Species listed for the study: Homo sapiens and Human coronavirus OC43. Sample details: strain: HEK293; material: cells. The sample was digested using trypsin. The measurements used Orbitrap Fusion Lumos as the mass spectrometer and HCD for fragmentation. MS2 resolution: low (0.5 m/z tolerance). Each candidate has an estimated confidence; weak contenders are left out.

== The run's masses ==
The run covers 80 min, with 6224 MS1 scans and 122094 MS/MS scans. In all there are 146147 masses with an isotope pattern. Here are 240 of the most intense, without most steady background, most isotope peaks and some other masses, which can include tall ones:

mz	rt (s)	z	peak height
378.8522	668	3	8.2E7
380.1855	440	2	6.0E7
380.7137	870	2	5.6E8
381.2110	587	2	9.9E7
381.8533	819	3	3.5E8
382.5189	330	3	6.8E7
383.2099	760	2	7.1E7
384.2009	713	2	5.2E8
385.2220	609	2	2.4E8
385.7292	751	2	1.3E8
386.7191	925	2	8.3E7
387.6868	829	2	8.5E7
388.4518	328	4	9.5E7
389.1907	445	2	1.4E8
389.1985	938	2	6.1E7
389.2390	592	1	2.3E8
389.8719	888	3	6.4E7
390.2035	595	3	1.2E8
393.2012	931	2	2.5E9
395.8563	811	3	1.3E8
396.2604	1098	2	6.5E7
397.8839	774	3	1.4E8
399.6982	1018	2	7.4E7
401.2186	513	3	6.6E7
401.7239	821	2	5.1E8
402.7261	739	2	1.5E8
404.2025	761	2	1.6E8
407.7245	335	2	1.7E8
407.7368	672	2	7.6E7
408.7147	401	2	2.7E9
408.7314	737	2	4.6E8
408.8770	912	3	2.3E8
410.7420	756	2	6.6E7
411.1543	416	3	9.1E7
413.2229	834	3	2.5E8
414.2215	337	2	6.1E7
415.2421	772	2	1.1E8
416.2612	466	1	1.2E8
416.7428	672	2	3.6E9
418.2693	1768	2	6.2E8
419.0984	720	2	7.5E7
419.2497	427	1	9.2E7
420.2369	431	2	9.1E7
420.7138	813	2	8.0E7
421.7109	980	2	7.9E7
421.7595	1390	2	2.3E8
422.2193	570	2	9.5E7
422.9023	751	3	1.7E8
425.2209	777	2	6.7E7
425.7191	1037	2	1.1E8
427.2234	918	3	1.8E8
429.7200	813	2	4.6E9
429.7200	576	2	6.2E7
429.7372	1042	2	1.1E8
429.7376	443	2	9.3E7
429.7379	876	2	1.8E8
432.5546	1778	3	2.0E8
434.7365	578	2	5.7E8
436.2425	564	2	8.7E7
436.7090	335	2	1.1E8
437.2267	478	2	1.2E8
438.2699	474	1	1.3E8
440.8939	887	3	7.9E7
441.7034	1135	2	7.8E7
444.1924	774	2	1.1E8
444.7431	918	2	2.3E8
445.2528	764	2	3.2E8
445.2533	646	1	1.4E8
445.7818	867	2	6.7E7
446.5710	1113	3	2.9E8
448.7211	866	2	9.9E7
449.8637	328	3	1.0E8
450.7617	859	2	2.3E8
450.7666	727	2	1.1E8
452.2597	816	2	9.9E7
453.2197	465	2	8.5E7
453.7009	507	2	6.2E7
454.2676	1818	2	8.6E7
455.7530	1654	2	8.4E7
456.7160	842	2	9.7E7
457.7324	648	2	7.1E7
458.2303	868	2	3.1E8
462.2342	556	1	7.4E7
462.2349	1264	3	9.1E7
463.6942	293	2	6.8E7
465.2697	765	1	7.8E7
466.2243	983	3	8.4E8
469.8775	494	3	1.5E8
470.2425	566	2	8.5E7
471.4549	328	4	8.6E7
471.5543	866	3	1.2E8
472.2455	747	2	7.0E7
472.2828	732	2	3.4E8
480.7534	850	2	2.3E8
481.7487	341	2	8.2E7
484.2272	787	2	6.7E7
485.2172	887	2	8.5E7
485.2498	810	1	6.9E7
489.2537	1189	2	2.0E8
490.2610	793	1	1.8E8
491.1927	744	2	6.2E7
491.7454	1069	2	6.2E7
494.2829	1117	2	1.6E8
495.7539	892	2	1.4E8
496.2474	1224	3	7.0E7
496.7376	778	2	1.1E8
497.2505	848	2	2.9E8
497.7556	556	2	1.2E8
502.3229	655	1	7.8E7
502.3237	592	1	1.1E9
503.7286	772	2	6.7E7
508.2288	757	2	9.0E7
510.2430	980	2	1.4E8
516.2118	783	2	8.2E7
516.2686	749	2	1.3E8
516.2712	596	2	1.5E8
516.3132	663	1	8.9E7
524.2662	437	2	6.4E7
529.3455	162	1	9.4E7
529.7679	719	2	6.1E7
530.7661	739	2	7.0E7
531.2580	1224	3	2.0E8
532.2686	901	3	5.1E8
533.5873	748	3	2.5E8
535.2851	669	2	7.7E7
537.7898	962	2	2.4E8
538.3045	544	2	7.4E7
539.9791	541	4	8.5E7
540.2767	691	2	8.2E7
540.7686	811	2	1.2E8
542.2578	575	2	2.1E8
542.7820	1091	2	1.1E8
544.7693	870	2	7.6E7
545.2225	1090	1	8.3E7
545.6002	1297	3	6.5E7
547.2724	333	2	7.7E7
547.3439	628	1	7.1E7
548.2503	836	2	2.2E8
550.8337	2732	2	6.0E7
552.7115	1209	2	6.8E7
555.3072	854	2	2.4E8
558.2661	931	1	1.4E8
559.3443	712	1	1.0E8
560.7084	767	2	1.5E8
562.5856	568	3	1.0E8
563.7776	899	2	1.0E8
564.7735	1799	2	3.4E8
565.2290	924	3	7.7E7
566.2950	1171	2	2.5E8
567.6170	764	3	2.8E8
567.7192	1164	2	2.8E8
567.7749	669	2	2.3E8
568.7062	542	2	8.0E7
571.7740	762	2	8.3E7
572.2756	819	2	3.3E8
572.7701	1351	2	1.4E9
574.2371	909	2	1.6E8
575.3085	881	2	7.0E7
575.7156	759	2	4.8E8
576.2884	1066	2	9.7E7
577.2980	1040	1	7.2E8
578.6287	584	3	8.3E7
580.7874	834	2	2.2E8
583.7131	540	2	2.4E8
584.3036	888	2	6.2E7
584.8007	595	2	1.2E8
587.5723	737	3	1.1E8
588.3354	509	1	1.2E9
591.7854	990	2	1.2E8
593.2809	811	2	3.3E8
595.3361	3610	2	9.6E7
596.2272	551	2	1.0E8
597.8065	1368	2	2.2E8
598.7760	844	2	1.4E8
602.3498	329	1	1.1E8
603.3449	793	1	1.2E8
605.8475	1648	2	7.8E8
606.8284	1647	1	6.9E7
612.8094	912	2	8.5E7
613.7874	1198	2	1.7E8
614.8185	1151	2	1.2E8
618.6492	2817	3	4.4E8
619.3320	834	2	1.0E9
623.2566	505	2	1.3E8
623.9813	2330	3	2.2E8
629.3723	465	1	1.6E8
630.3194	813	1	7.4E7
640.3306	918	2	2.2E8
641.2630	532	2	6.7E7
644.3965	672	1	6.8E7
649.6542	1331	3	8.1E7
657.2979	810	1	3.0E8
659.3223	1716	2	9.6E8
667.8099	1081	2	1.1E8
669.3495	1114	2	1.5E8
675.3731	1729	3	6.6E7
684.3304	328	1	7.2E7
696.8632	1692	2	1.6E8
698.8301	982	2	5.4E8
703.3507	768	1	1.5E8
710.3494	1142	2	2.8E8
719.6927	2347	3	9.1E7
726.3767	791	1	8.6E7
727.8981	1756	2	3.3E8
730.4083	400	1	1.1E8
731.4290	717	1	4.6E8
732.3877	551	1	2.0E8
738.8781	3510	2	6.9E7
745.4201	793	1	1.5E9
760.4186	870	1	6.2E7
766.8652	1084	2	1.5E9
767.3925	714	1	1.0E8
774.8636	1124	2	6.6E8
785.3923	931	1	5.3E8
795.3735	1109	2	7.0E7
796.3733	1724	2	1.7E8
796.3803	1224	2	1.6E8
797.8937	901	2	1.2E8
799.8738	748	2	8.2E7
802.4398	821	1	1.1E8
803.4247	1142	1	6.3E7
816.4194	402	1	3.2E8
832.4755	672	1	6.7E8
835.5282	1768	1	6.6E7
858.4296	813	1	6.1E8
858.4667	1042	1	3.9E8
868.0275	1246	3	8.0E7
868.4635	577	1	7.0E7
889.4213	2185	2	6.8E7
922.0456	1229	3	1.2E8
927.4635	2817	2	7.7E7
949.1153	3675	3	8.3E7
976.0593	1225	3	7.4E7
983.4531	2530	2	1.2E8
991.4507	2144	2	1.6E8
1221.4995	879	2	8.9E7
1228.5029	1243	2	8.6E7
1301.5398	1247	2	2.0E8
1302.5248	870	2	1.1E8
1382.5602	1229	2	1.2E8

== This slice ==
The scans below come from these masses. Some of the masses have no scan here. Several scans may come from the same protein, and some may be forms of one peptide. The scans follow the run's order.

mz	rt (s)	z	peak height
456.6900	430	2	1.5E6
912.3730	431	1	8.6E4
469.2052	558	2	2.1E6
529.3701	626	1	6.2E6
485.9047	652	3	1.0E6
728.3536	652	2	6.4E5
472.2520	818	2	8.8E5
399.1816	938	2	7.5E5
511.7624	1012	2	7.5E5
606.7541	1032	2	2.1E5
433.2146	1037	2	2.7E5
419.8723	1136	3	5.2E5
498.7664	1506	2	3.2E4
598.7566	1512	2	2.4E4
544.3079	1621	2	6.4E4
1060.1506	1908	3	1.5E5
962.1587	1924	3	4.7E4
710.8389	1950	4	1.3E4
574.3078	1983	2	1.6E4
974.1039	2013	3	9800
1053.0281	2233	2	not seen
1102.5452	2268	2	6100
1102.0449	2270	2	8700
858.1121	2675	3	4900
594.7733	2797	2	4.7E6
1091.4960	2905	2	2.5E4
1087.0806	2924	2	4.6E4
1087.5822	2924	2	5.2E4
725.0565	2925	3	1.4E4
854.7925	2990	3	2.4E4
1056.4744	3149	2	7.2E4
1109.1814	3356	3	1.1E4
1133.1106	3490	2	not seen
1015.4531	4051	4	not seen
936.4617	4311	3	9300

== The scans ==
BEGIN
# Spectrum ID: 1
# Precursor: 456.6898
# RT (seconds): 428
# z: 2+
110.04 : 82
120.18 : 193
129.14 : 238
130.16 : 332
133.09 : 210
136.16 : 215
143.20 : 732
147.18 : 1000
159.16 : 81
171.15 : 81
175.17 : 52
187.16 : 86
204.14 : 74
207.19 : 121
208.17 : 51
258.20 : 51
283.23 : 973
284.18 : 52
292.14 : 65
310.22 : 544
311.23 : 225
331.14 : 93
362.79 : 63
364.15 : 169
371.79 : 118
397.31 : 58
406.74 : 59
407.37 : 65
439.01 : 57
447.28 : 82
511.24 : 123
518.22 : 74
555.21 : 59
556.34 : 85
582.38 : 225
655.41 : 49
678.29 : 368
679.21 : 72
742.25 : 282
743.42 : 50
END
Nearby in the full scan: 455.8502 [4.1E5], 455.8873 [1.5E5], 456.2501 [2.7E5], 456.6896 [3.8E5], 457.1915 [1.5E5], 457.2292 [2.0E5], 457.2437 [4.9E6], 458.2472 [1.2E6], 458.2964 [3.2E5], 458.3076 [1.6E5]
Assignments:
147.18  y1 +K
204.14  y2 +G
364.15  y3 +C(+57.02)
511.24  y4 +M(+15.99)
582.38  y5 +A
742.25  y6 +C(+57.02)
371.79  y6++
171.15  b2 +GI
331.14  b3 +C(+57.02)
129.14  y1-H2O
187.16  y2-NH3
143.20  a2
743.42  y6 isotope
Possible peptides:
- GIC(+57.02)AM(+15.99)C(+57.02)GK - 99%

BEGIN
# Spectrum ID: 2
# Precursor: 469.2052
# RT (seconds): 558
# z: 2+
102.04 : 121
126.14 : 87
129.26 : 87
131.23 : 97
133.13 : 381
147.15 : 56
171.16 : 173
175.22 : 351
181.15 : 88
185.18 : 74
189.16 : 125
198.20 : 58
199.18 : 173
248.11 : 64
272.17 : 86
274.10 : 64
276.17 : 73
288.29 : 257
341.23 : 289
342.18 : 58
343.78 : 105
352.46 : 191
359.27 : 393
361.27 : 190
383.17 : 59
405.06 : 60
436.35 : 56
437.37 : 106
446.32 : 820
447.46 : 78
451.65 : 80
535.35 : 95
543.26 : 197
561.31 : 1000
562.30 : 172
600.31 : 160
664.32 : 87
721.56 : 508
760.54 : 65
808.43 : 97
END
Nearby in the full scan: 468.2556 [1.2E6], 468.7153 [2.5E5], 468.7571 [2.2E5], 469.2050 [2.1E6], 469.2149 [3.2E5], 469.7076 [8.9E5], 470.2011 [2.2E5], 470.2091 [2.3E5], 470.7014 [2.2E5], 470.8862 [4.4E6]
Assignments:
175.22  y1 +R
288.29  y2 +L
359.27  y3 +A
446.32  y4 +S
561.31  y5 +D
721.56  y6 +C(+57.02)
361.27  y6++
808.43  y7 +S
341.23  y3-H2O
543.26  y5-H2O
272.17  y5-H2O++
352.46  y6-H2O++
199.18  b2-H2O
102.04  a1
189.16  a2
447.46  y4 isotope
562.30  y5 isotope
Possible peptides:
- ESC(+57.02)DSALR - 99%

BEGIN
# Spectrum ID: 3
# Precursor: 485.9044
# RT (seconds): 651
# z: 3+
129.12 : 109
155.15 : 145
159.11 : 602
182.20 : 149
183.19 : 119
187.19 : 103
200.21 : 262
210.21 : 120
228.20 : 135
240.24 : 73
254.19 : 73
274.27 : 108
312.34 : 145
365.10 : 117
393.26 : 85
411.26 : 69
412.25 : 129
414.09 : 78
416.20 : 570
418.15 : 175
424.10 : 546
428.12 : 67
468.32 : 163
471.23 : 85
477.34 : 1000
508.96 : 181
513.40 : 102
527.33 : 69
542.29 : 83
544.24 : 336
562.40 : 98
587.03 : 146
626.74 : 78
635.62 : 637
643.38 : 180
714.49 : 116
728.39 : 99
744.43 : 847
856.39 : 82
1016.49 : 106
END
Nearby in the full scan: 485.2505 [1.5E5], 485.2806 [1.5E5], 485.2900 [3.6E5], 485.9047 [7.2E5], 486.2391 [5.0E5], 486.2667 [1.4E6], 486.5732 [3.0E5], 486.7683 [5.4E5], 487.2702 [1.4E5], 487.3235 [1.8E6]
Assignments:
412.25  y3 +HQK
513.40  y4 +T
856.39  y8
1016.49  y9 +C(+57.02)
508.96  y9++
587.03  y11++ +GV
635.62  y12++ +P
424.10  y12+++
187.19  b2 +SV
129.12  y1-H2O
159.11  a2
365.10  b8++ or y6++
728.39  y6 or b8
Possible peptides:
- SVPGVC(+57.02)GASQTHQK - 99%

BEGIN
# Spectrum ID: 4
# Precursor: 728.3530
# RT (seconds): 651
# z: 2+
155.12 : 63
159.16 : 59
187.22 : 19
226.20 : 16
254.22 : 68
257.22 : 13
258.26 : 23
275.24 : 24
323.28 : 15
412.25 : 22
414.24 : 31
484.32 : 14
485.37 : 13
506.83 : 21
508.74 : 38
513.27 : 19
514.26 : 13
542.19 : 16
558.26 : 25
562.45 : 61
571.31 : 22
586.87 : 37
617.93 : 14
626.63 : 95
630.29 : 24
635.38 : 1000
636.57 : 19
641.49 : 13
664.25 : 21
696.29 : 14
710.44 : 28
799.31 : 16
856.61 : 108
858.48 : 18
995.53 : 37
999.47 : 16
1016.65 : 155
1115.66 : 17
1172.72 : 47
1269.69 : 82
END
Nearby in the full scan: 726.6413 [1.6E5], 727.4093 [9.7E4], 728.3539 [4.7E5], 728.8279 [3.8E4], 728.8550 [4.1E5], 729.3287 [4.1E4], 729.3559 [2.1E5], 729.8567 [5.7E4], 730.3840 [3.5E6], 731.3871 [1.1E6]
Same neutral mass as scan 3, in a different charge state and at about the same time. The peaks in common include that scan's y8, y9, y9++, y11++ and y12++.
Assignments:
275.24  y2 +QK
641.49  y5 +QTH
856.61  y8 +GAS
1016.65  y9 +C(+57.02)
508.74  y9++
558.26  y10++ +V
1172.72  y11 +G
586.87  y11++
1269.69  y12 +P
635.38  y12++
258.26  y2-NH3
626.63  y12-H2O++
159.16  a2
Possible peptides:
- SVPGVC(+57.02)GASQTHQK - 99%

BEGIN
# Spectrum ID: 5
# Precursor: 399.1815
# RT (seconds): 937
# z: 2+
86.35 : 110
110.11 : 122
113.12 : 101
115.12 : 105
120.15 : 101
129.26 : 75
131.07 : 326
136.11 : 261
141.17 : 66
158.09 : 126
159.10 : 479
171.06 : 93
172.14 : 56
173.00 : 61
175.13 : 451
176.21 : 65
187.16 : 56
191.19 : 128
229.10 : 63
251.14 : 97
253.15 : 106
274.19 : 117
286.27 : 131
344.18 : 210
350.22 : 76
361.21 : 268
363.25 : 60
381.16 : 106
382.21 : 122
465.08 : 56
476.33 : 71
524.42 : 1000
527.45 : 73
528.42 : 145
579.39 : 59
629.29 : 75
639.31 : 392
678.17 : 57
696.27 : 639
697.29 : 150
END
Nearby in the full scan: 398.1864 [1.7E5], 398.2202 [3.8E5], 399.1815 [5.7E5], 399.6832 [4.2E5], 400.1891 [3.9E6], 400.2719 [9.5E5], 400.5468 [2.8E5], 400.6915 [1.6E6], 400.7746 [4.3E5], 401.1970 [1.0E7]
Assignments: none
Possible peptides: unknown

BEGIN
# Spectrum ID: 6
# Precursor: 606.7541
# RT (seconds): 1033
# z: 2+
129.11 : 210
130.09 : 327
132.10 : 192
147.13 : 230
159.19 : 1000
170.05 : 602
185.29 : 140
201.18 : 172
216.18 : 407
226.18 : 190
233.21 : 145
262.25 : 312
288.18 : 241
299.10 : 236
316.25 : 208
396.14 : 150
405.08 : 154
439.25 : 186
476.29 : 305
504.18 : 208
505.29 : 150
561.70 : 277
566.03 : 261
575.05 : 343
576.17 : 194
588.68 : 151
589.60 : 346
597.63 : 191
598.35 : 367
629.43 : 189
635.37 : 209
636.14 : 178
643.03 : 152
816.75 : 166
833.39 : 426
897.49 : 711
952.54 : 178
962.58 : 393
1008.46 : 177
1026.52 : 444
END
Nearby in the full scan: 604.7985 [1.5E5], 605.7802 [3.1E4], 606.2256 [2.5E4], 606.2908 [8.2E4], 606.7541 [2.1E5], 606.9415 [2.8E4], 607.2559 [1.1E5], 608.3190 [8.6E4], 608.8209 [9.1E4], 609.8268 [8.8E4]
Assignments:
147.13  y1 +K
262.25  y2 +D
476.29  y4 +TI
897.49  y7 +NC(+57.02)M(+15.99)
1026.52  y8 +E
316.25  b2 +WE
129.11  y1-H2O
1008.46  y8-H2O
288.18  a2
Possible peptides:
- WENC(+57.02)M(+15.99)TIDK - 99%

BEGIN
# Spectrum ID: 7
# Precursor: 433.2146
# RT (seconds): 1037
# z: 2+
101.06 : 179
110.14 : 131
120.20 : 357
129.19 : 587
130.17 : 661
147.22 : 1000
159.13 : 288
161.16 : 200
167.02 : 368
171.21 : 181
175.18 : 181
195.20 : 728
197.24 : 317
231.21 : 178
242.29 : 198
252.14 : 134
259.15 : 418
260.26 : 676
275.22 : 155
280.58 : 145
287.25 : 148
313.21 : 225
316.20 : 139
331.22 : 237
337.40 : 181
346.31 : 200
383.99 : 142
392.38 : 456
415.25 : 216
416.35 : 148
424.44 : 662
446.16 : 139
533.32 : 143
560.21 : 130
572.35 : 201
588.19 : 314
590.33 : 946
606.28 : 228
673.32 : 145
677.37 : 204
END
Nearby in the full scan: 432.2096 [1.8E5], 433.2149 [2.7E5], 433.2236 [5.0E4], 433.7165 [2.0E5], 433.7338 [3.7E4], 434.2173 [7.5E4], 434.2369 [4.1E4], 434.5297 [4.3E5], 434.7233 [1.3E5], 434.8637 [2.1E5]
Assignments:
147.22  y1 +K
260.26  y2 +L
446.16  y3 +W
533.32  y4 +S
590.33  y5 +G
606.28  b5
129.19  y1-H2O
242.29  y2-H2O
572.35  y5-H2O
259.15  b2-NH3
316.20  b3-NH3
588.19  b5-H2O
101.06  a1
424.44  parent-H2O++
159.13  Imm-W
Possible peptides:
- QM(+15.99)GSWLK - 99%

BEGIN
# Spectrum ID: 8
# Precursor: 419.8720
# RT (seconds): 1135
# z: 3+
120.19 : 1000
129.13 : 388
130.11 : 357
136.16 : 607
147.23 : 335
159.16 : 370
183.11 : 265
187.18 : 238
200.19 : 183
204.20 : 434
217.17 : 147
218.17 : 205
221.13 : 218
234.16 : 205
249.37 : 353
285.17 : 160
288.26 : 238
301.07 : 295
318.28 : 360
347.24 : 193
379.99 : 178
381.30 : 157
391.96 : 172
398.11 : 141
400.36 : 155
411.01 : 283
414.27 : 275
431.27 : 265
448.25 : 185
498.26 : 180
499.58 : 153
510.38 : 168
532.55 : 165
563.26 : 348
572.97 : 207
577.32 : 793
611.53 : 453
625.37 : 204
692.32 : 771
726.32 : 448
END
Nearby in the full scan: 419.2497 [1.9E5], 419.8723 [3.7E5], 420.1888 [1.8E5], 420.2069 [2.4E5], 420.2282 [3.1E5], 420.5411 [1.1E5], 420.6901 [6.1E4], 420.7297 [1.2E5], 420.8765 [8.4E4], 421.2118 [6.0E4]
Assignments:
147.23  y1 +K
204.20  y2 +G
318.28  y3 +N
431.27  y4 +L
499.58  y8++
572.97  y9++ +M(+15.99)
398.11  b3 +IM(+15.99)H
129.13  y1-H2O
187.18  y2-NH3
159.16  Imm-W
Possible peptides:
- IM(+15.99)HQDWLNGK - 98%

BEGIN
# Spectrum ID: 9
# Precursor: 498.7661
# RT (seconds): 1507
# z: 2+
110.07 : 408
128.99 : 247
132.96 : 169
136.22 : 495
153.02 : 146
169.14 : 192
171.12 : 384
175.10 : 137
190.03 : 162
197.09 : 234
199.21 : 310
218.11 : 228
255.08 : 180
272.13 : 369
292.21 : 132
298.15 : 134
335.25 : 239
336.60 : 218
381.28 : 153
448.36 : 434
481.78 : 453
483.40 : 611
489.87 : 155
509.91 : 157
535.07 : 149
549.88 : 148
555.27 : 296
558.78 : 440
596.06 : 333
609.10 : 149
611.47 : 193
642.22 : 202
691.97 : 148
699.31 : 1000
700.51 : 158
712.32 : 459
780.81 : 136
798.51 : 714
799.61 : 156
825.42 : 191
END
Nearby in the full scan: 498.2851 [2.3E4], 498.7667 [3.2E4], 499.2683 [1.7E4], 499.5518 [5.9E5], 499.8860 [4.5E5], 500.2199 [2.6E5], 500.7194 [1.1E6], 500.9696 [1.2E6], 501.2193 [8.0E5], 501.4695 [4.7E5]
Assignments:
175.10  y1 +R
272.13  y2 +P
555.27  y4 +PW
642.22  y5 +S
699.31  y6 +G
798.51  y7 +V
448.36  y8++ +P
199.21  b2 +TP
298.15  b3 +V
255.08  y2-NH3
171.12  a2
489.87  parent-H2O++
700.51  y6 isotope
799.61  y7 isotope
Possible peptides:
- TPVGSPWPR - 99%

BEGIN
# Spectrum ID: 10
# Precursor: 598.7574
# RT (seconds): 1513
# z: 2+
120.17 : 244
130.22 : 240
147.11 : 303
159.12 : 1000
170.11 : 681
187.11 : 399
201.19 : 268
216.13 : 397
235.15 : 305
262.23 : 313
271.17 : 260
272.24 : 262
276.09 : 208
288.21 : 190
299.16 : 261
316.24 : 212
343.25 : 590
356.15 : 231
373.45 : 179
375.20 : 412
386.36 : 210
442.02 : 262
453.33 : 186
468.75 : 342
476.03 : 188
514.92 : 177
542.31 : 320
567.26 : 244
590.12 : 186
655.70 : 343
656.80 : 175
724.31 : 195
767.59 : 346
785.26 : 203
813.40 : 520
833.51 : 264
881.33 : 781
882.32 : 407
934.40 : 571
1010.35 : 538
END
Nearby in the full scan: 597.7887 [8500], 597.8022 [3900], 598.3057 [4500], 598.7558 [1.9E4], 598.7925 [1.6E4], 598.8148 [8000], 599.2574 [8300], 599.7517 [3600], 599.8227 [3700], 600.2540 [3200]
Against scan 6, the neutral mass is about 15.99 Da lighter. Recurring here: scan 6's b2, y1 and y2. Moved by the same mass: scan 6's y7 to 881.33, y8 to 1010.35.
Assignments:
147.11  y1 +K
262.23  y2 +D
375.20  y3 +I
881.33  y7
1010.35  y8 +E
316.24  b2 +WE
288.21  a2
882.32  y7 isotope
Possible peptides:
- WENC(+57.02)MTIDK - 99%

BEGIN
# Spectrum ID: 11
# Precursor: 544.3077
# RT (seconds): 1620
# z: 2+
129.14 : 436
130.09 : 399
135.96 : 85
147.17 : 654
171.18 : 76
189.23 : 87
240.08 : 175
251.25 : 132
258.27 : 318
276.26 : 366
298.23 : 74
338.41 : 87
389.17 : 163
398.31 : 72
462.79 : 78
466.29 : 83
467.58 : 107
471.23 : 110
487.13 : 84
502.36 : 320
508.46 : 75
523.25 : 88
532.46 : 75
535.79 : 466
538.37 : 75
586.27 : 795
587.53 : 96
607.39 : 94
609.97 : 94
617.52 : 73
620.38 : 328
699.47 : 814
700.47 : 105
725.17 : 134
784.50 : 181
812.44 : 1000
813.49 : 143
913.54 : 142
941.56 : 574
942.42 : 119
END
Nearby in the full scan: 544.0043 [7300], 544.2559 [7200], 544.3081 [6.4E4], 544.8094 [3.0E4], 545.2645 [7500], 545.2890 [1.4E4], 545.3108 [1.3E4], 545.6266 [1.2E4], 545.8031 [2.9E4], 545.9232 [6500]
Assignments:
147.17  y1 +K
276.26  y2 +E
389.17  y3 +L
502.36  y4 +L
617.52  y5 +D
466.29  y8++ +NLS
471.23  b4
586.27  b5 +D
699.47  b6 +L
812.44  b7 +L
941.56  b8 +E
784.50  a7
129.14  a1 or y1-H2O
913.54  y8-H2O or a8
535.79  parent-H2O++
700.47  b6 isotope
813.49  b7 isotope
942.42  b8 isotope
Possible peptides:
- RNLSDLLEK - 99%

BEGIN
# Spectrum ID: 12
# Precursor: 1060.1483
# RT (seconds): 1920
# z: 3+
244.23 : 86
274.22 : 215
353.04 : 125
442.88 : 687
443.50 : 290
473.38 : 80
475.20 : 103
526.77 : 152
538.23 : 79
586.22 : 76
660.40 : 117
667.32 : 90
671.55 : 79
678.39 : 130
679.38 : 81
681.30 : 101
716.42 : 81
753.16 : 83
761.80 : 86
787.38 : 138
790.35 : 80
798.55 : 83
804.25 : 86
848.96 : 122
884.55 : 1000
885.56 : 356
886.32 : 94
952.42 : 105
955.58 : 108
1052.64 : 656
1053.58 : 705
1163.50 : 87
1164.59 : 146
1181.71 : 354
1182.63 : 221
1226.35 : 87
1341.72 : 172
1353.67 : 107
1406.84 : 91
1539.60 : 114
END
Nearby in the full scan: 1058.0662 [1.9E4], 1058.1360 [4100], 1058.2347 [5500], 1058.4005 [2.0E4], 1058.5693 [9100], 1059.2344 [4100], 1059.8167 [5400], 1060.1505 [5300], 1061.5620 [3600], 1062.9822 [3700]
Assignments:
475.20  y5
787.38  y8 +PSQ
884.55  y9 +P
442.88  y9++
955.58  y10 +A
1052.64  y11 +P
526.77  y11++
1181.71  y12 +E
244.23  b3 +GEG
1341.72  b14
671.55  b14++
1164.59  y12-NH3
885.56  y9 isotope
1182.63  y12 isotope
Possible peptides:
- GEGESPPVN(+0.98)GTDEAAGATGDAIEPAPPSQGAEAK - 60%
- GEGESPPVNGTDEAAGATGDAIEPAPPSQGAEAK isolated at M+1 - 25%

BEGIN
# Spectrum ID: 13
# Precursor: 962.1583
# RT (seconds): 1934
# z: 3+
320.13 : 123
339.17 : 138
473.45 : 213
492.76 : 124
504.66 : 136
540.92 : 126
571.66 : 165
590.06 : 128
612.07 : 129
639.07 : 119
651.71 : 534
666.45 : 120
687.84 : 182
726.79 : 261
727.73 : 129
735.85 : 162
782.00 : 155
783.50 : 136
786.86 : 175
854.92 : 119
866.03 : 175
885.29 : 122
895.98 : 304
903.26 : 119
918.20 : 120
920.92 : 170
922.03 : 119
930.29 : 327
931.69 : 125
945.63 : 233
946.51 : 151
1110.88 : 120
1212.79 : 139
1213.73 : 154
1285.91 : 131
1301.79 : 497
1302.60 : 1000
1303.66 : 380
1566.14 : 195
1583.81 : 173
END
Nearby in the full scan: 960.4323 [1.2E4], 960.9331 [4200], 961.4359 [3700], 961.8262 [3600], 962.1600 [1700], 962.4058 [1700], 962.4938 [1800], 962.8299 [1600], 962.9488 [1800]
Assignments:
945.63  y9
473.45  y9++
1301.79  y13
651.71  y13++
786.86  y16++ +GTL
1213.73  b12
735.85  b15++ +VGT
1583.81  b16 +L
783.50  b16-H2O++
918.20  b19-H2O++
946.51  y9 isotope
Possible peptides:
- KQ(+0.98)EGPATQVDSAVGTLPATSPQSTSVQAK - 30%
- KQEGPATQ(+0.98)VDSAVGTLPATSPQSTSVQAK - 25%
- KQEGPATQVDSAVGTLPATSPQSTSVQAK isolated at M+1 - 20%

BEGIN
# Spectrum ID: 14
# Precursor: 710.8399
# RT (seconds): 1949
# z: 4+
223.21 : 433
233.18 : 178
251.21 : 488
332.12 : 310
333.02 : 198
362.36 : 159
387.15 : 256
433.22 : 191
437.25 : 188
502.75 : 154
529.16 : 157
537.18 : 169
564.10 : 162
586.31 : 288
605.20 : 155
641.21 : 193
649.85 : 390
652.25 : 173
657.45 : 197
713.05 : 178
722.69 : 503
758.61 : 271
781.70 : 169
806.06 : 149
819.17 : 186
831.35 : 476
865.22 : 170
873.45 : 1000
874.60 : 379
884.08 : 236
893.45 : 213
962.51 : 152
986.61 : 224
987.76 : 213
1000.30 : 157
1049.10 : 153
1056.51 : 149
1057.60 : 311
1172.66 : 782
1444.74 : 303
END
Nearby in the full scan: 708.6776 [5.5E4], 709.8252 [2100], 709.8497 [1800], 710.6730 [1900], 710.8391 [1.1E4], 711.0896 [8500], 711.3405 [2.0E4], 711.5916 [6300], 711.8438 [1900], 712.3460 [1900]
Assignments:
362.36  y3 +TNK
586.31  y5 +SH
657.45  y6 +A
758.61  y7 +T
873.45  y8 +D
437.25  y8++
986.61  y9 +L
1057.60  y10 +A
1172.66  y11 +D
722.69  y14++ +DGV
831.35  y24+++
251.21  b2 +YS
1056.51  b9
649.85  b12++ +ANG
233.18  b2-H2O
223.21  a2
529.16  b9++ or y10++
874.60  y8 isotope
Possible peptides:
- YSVLQQHAEANGVDGVDALDTASHTNK - 99%

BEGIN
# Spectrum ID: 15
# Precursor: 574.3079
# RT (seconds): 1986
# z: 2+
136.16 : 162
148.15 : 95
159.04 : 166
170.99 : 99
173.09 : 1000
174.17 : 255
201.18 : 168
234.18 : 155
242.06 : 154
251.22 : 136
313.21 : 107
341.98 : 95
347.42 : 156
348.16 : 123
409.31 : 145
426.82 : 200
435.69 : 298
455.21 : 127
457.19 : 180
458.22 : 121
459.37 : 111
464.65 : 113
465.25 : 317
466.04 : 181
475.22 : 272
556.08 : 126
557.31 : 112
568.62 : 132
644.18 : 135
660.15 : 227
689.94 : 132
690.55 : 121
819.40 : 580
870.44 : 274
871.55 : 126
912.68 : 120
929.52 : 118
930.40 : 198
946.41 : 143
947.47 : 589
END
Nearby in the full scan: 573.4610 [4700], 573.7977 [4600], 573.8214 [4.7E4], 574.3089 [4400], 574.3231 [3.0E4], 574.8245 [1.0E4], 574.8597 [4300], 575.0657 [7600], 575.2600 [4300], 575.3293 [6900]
Assignments: none
Possible peptides: no peptide assigned

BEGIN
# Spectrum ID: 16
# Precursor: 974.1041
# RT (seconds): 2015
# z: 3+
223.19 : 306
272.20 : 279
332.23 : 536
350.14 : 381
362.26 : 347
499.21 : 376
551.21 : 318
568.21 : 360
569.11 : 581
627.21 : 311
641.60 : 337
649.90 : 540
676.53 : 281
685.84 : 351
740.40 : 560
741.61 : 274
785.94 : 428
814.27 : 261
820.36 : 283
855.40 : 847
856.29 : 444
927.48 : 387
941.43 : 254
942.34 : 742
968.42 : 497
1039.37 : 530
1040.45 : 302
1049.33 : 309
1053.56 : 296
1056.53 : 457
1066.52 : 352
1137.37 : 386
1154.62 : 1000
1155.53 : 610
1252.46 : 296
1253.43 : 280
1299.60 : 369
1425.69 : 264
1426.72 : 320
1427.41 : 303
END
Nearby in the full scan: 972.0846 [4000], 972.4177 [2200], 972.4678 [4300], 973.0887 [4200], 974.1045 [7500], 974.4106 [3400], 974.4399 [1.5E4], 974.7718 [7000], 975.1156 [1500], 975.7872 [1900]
Compared with scan 14, this peptide measures about 79.96 Da heavier. Recurring here: that scan's b9, b12++ and y3. Moved by the same mass: scan 14's y9 to 1066.52, y10 to 1137.37, y11 to 1252.46.
Assignments:
362.26  y3 +TNK
499.21  y4 +H
1066.52  y9
1137.37  y10 +A
1252.46  y11 +D
676.53  y12++ +V
350.14  b3 +YSV
927.48  b8
1056.53  b9 +E
649.90  b12++ +ANG
568.21  y5-H3PO4
740.40  y7-H3PO4
855.40  y8-H3PO4
1154.62  y11-H3PO4
1425.69  y14-H3PO4
814.27  y23-H2O+++
223.19  a2
820.36  y7-H2O or y23+++
1039.37  y10-H3PO4 or b9-NH3
941.43  parent-H3PO4+++
856.29  y8-H3PO4 isotope
1155.53  y11-H3PO4 isotope
1253.43  y11 isotope
Possible peptides:
- YSVLQQHAEANGVDGVDALDTAS(+79.97)HTNK - 85%
- YSVLQQHAEANGVDGVDALDT(+79.97)ASHTNK - 10%

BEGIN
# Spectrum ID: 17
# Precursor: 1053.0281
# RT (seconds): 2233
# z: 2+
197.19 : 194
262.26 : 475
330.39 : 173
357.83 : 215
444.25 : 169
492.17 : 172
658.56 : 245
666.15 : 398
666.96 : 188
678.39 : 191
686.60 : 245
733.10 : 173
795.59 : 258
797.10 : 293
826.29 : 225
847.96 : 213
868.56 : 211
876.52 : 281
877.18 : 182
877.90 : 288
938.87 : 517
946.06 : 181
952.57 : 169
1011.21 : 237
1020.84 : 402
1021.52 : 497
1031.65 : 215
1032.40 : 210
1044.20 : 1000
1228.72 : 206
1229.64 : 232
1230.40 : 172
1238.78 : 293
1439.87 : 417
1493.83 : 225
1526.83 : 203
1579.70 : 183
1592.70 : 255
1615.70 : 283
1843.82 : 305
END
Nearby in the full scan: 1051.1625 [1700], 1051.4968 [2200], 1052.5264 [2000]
Assignments:
262.26  y2 +DK
492.17  y4 +DD
666.15  y6 +SS
876.52  y8 +PI
938.87  y17++
868.56  b8
1229.64  b11 +PYT
1439.87  b13 +PI
1526.83  b14 +S
1843.82  b17 +SDD
1044.20  parent-H2O++
666.96  y6 isotope
Possible peptides:
- IDGN(+0.98)LVVRPYTPISSDDDK - 25%

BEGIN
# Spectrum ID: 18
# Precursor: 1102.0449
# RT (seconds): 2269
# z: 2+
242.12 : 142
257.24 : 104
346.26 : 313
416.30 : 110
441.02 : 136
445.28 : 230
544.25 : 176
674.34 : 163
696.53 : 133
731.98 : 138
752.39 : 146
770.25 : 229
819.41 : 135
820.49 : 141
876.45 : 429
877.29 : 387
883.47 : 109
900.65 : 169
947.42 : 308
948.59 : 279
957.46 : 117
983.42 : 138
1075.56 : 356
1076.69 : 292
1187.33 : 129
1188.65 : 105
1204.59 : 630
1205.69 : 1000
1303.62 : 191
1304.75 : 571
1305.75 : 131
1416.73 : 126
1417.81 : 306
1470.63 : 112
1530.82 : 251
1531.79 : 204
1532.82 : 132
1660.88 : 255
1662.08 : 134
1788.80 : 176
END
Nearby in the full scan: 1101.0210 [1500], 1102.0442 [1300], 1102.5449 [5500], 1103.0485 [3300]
Assignments:
346.26  y3 +NGR
445.28  y4 +V
819.41  y8
876.45  y9 +G
947.42  y10 +A
1075.56  y11 +Q
1204.59  y12 +E
1303.62  y13 +V
1416.73  y14 +L
1530.82  y15 +N
416.30  b4
544.25  b5 +Q
770.25  b7-NH3
883.47  b8-NH3
1076.69  y11 isotope
1531.79  y15 isotope
Possible peptides:
- SSLQQENLVEQAGSSSLVNGR - 99%

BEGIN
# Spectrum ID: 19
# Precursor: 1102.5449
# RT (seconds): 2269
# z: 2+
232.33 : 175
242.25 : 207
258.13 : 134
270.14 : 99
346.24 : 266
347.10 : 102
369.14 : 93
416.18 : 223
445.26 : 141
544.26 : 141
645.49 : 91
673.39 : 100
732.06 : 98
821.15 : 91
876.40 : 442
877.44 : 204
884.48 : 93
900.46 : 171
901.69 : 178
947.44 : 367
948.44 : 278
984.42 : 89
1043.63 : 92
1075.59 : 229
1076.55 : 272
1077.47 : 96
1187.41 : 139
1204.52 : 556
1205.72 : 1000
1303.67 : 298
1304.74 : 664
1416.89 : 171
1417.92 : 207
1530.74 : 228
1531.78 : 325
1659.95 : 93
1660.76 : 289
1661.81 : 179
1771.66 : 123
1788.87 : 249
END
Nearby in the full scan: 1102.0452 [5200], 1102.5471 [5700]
Relative to scan 18, the neutral mass is about 1.00 Da heavier. Recurring here: scan 18's y3, y4, y9, y10, y11, y12, y13 and y14.
Assignments:
232.33  y2 +GR
346.24  y3 +N
445.26  y4 +V
645.49  y6 +SL
876.40  y9 +GSS
947.44  y10 +A
1075.59  y11 +Q
1204.52  y12 +E
1303.67  y13 +V
1416.89  y14 +L
1531.78  y15 +N(+0.98)
1660.76  y16 +E
1788.87  y17 +Q
416.18  b4
544.26  b5 +Q
673.39  b6 +E
901.69  b8 +N(+0.98)L
270.14  b3-H2O
884.48  b8-NH3
877.44  y9 isotope
948.44  y10 isotope
1661.81  y16 isotope
Possible peptides:
- SSLQQEN(+0.98)LVEQAGSSSLVNGR - 50%
- SSLQQENLVEQ(+0.98)AGSSSLVNGR - 30%
- SSLQQENLVEQAGSSSLVNGR isolated at M+1 - 15%

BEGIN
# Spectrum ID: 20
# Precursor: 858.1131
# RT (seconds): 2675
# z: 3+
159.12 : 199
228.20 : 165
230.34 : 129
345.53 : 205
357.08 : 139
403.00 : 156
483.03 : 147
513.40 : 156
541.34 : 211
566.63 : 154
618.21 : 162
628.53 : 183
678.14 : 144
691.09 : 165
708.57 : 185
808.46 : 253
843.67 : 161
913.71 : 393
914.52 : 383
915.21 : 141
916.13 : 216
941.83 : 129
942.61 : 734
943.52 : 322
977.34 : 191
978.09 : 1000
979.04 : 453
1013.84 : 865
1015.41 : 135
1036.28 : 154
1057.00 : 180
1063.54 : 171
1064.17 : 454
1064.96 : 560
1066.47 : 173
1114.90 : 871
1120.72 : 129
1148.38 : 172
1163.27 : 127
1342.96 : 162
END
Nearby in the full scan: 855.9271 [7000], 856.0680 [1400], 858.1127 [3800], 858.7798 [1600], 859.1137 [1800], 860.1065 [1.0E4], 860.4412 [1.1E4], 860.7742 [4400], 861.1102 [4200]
Assignments:
1057.00  y10
942.61  y17++
978.09  y18++ +A
1013.84  y19++ +A
1064.17  y20++ +T
1114.90  y21++ +T
159.12  b2 +TG
230.34  b3 +A
618.21  b7
843.67  b10 +AGP
941.83  y9-H2O
1163.27  y22-H2O++
345.53  b8++ or b4
Possible peptides:
- TGADTTAAGPLFQQ(+0.98)RPYPSPGAVLR - 35%
- TGADTTAAGPLFQ(+0.98)QRPYPSPGAVLR - 35%
- TGADTTAAGPLFQQRPYPSPGAVLR isolated at M+1 - 5%

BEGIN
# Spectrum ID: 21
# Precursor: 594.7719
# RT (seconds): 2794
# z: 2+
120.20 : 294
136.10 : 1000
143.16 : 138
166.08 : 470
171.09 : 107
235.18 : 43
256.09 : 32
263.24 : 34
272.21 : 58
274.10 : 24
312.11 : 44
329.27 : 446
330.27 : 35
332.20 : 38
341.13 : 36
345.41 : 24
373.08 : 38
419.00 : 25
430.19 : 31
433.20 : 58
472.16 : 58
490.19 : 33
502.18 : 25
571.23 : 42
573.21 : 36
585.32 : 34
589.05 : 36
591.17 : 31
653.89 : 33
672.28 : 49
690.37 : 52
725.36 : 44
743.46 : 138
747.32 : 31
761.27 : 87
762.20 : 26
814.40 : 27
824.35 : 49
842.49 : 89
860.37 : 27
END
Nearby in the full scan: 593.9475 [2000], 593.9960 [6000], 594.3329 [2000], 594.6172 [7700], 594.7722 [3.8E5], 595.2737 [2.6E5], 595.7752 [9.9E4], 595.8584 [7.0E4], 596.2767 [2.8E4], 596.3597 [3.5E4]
Assignments: none
Possible peptides: none found

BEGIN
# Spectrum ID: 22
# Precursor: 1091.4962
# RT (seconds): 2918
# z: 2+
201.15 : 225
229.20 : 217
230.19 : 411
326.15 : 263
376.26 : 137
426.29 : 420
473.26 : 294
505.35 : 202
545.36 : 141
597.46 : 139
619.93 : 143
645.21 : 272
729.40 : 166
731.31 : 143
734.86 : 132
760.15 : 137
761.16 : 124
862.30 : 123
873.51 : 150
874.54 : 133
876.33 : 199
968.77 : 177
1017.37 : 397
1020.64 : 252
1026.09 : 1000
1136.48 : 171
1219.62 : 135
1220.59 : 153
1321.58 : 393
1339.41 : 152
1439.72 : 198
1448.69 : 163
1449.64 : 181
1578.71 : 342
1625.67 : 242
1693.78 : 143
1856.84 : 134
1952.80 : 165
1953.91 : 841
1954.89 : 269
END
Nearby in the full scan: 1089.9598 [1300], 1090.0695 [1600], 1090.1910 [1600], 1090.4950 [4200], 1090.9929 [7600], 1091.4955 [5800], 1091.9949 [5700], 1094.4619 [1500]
Assignments:
645.21  y6
760.15  y7 +D
873.51  y8 +I
1020.64  y9 +F
1220.59  y11 +Q(+0.98)A
1321.58  y12 +T
1449.64  y13 +Q
1578.71  y14 +E
1693.78  y15 +D
1856.84  y16 +Y
1953.91  y17 +P
1026.09  y18++ +P
229.20  b2 +MP
326.15  b3 +P
201.15  a2
1954.89  y17 isotope
Possible peptides:
- MPPYDEQTQ(+0.98)AFIDAAQEAR - 75%
- MPPYDEQ(+0.98)TQAFIDAAQEAR - 15%

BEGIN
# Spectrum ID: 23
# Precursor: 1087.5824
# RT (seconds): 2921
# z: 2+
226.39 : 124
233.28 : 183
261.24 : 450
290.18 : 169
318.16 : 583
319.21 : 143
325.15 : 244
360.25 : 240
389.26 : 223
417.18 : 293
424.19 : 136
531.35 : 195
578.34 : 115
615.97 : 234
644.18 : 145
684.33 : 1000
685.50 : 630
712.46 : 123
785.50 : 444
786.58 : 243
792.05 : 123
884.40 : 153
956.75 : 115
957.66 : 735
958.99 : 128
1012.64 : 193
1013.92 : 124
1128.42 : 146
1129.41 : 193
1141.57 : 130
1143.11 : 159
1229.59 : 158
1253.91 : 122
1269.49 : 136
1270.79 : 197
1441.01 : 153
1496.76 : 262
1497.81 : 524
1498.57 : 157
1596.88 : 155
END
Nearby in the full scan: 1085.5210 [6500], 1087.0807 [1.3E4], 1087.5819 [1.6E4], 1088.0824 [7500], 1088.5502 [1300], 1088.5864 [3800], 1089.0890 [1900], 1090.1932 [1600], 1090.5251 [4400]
Assignments:
360.25  y3 +VNK
684.33  y7
785.50  y8 +T
1012.64  y11 +GAV
1141.57  y12 +E
1270.79  y13 +Q(+0.98)
1497.81  y16 +GGI
1596.88  y17 +V
957.66  y20++ +PGY
578.34  b5
233.28  a2
261.24  y2 or b2
786.58  y8 isotope
Possible peptides:
- FLPGYVGGIQ(+0.98)EGAVTPAGVVNK - 85%
- FLPGYVGGIQEGAVTPAGVVNK isolated at M+1 - 10%

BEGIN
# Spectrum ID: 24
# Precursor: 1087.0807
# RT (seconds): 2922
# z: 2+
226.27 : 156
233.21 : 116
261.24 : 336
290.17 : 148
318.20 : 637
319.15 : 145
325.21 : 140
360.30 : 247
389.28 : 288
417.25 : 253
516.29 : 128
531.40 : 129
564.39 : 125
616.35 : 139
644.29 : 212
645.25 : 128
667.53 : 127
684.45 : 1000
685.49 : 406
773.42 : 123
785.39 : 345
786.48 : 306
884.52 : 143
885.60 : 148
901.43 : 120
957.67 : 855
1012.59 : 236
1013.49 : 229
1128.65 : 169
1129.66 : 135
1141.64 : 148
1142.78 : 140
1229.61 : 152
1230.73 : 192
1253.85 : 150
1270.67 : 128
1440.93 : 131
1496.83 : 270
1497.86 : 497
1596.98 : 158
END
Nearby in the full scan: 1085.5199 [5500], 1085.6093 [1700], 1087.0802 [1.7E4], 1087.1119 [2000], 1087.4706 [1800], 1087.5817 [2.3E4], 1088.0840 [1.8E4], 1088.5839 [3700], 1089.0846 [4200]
Relative to scan 23, the neutral mass is about 1.00 Da lighter. Recurring here: that scan's y3, y7, y8, y11 and y12.
Assignments:
360.30  y3 +VNK
516.29  y5 +GV
684.45  y7 +PA
785.39  y8 +T
884.52  y9 +V
1012.59  y11 +GA
1141.64  y12 +E
1496.83  y16
773.42  b8-H2O
233.21  a2
261.24  y2 or b2
685.49  y7 isotope
Possible peptides:
- FLPGYVGGIQEGAVTPAGVVNK - 90%

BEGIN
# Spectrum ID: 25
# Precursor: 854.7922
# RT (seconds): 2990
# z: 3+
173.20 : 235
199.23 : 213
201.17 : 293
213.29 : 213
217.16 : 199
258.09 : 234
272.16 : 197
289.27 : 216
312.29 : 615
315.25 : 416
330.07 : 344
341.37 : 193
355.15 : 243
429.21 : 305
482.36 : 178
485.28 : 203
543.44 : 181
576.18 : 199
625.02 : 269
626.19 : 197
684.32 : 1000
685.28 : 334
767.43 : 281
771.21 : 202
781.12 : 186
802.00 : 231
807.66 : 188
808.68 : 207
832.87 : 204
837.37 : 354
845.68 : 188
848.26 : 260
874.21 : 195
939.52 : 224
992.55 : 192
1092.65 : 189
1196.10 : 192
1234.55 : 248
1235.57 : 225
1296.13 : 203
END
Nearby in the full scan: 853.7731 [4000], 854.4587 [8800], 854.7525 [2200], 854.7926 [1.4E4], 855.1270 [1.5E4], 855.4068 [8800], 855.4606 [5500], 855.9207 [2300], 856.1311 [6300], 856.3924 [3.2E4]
Assignments:
315.25  y3 +PAK
684.32  y7
939.52  y10 +AAI
217.16  b2 +DT
330.07  b3 +I
201.17  y2-NH3
429.21  y4 or b4
874.21  y17++ or b16-H2O++
685.28  y7 isotope
Possible peptides:
- DTIVLLC(+57.02)KPEPELNAAIPSANPAK isolated at M+1 - 80%
- DTIVLLC(+57.02)KPEPELN(+0.98)AAIPSANPAK - 5%

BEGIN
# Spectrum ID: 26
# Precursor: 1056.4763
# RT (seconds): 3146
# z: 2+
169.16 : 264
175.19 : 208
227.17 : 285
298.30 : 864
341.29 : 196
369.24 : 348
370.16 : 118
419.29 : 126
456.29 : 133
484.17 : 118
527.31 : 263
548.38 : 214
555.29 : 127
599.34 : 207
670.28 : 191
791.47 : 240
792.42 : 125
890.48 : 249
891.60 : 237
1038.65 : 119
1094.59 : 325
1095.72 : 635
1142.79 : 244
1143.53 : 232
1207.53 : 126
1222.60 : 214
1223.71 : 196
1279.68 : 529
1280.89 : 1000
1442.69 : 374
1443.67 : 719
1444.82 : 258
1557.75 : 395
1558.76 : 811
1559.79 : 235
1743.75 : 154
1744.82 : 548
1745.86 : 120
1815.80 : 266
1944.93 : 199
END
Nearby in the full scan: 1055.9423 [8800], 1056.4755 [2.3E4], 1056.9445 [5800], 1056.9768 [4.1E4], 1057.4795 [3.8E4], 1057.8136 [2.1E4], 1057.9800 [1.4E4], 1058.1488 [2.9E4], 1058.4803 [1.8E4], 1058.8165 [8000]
Assignments:
175.19  y1 +R
419.29  y3 +MI
548.38  y4 +E
791.47  y6 +NE
1094.59  y9 +GFV
1279.68  y11 +GQ
1442.69  y12 +Y
1557.75  y13 +D
1743.75  y14 +W
169.16  b2 +AP
298.30  b3 +E
369.24  b4 +A
555.29  b5 +W
670.28  b6 +D
341.29  a4
527.31  a5
890.48  y7 or b8
1222.60  y10 or b11
370.16  b4 isotope
792.42  y6 isotope
Possible peptides:
- APEAWDYGQGFVNEEMIR - 99%

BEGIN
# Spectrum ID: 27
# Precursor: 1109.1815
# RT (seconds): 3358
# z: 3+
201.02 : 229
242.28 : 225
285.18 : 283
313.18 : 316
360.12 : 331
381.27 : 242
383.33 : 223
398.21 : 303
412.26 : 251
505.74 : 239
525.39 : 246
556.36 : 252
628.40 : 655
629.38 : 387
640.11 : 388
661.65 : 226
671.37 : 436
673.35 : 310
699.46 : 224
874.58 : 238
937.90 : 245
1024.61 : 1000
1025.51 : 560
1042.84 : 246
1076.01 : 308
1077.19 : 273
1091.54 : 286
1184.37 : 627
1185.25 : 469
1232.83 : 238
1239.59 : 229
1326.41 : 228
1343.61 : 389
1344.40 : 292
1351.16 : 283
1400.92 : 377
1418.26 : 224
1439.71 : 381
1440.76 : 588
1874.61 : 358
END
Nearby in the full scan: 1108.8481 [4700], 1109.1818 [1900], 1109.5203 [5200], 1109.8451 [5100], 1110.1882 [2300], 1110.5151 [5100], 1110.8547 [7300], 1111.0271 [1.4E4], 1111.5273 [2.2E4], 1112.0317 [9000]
Assignments:
360.12  y3 +NAR
671.37  y6 +PVD
1326.41  y11
1184.37  y20++
1343.61  y23++ +SC(+57.02)A
1400.92  y24++ +D
242.28  b3 +ALG
313.18  b4 +A
525.39  b6 +LV
640.11  b7 +D
556.36  y5-H2O
285.18  a4
699.46  a8
Possible peptides:
- ALGALVDSC(+57.02)APGLC(+57.02)PDWESWDPQ(+0.98)KPVDNAR - 70%
- ALGALVDSC(+57.02)APGLC(+57.02)PDWESWDPQKPVDNAR isolated at M+1 - 15%

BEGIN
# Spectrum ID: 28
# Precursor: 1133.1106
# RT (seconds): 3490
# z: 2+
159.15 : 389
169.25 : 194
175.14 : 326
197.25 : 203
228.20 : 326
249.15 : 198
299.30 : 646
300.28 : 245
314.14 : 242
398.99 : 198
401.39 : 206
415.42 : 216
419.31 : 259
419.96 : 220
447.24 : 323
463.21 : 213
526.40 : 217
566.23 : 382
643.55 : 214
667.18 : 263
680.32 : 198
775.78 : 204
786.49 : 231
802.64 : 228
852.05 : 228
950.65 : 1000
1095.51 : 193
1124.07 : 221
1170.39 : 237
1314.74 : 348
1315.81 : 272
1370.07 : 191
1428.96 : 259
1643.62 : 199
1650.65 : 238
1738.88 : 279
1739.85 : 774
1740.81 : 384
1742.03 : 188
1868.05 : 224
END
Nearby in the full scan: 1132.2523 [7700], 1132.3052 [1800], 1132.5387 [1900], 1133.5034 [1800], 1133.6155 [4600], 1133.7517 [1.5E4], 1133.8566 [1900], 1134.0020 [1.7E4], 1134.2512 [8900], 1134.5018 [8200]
Assignments:
175.14  y1 +R
786.49  y7
1428.96  y13
1739.85  y16 +PTL
1868.05  y17 +Q
228.20  b2 +VQ
299.30  b3 +A
526.40  b5 +VQ
950.65  b9
1124.07  parent-H2O++
1740.81  y16 isotope
Possible peptides:
- VQAVQPTLILQ(+0.98)DGDVINLGDR - 60%
- VQAVQPTLILQDGDVINLGDR isolated at M+1 - 15%

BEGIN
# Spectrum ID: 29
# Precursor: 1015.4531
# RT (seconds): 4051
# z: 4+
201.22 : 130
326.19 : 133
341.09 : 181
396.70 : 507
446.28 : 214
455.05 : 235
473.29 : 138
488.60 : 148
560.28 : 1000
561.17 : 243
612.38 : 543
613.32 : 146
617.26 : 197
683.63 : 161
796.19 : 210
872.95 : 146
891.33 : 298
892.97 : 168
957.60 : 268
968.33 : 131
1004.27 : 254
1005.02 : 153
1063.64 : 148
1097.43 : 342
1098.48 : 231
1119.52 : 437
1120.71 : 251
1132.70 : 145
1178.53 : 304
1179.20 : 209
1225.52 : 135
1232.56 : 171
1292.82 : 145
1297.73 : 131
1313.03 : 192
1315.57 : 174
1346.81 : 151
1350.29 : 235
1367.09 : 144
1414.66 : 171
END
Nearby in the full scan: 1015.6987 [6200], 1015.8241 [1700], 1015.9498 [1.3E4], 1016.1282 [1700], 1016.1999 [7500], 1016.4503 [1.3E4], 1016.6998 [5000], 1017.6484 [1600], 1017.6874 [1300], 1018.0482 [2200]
Assignments:
891.33  y7
612.38  b5
1315.57  b12-NH3
1178.53  b22-H2O++
613.32  b5 isotope
Possible peptides:
- DDFSFPFSFGQGQNSIPSSSLKGFSSSSQNTTQFTFF - 35%

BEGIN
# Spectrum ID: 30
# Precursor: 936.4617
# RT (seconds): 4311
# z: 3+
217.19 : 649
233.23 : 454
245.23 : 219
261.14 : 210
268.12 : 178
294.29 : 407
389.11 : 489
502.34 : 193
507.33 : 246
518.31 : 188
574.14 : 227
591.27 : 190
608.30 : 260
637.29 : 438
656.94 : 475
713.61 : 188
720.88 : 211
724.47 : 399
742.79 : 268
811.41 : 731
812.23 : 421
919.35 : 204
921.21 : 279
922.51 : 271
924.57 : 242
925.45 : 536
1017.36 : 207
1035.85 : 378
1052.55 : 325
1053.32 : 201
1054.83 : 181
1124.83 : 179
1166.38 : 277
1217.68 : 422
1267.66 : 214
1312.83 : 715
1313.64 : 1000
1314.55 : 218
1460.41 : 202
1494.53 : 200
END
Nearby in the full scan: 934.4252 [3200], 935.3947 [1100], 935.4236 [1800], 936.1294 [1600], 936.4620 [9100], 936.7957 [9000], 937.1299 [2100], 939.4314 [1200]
Assignments: none
Possible peptides: none found

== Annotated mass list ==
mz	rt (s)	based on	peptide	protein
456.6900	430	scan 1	GIC(+57.02)AM(+15.99)C(+57.02)GK	CRIPT
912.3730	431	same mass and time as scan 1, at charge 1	GIC(+57.02)AM(+15.99)C(+57.02)GK	CRIPT
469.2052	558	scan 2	ESC(+57.02)DSALR	CAPZA1
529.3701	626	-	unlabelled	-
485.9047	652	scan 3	SVPGVC(+57.02)GASQTHQK	DDX52
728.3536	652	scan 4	SVPGVC(+57.02)GASQTHQK	DDX52
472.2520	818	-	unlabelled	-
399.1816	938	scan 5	unlabelled	-
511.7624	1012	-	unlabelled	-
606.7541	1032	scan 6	WENC(+57.02)M(+15.99)TIDK	FUCA2
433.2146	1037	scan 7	QM(+15.99)GSWLK	FUCA2
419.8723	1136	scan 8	IM(+15.99)HQDWLNGK	-
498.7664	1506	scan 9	TPVGSPWPR	RAB34
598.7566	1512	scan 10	WENC(+57.02)MTIDK	FUCA2
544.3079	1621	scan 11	RNLSDLLEK	POGLUT3
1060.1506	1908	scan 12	GEGESPPVN(+0.98)GTDEAAGATGDAIEPAPPSQGAEAK (modification uncertain)	MARCKSL1
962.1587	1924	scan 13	KQ(+0.98)EGPATQVDSAVGTLPATSPQSTSVQAK (only a guess)	a variant or close relative of TCOF1, if the peptide is right
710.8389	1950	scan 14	YSVLQQHAEANGVDGVDALDTASHTNK	SORT1
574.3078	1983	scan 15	unlabelled	-
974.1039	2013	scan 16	YSVLQQHAEANGVDGVDALDTAS(+79.97)HTNK (site uncertain)	SORT1
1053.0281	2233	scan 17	IDGN(+0.98)LVVRPYTPISSDDDK (only a guess)	CYB5R3, if the peptide is right
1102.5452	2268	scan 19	SSLQQEN(+0.98)LVEQAGSSSLVNGR (modification uncertain)	MICALL1
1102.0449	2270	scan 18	SSLQQENLVEQAGSSSLVNGR	MICALL1
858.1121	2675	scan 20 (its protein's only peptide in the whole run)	TGADTTAAGPLFQQ(+0.98)RPYPSPGAVLR (only a guess)	PQBP1, if the peptide is right (rests on one peptide)
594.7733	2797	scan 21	unlabelled	-
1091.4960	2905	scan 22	MPPYDEQTQ(+0.98)AFIDAAQEAR (site uncertain)	PRKCSH
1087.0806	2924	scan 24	FLPGYVGGIQEGAVTPAGVVNK	DHCR7
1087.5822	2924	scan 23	FLPGYVGGIQ(+0.98)EGAVTPAGVVNK	DHCR7
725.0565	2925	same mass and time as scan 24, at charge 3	FLPGYVGGIQEGAVTPAGVVNK	DHCR7
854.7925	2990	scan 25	DTIVLLC(+57.02)KPEPELNAAIPSANPAK isolated at M+1 (uncertain)	PDCD6IP
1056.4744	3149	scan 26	APEAWDYGQGFVNEEMIR	CYB5R3
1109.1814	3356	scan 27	ALGALVDSC(+57.02)APGLC(+57.02)PDWESWDPQ(+0.98)KPVDNAR (uncertain)	FLNB, if the peptide is right
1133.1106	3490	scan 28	VQAVQPTLILQ(+0.98)DGDVINLGDR (uncertain)	MBLAC2, if the peptide is right
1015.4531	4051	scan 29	DDFSFPFSFGQGQNSIPSSSLKGFSSSSQNTTQFTFF (only a guess)	-
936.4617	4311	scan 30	unlabelled	-

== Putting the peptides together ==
- Scans 6, 7 and 10: 2 peptides of Plasma alpha-L-fucosidase (FUCA2, Q9BTY2). These scans cover residues 291-299 and 355-361 of its 467 residues.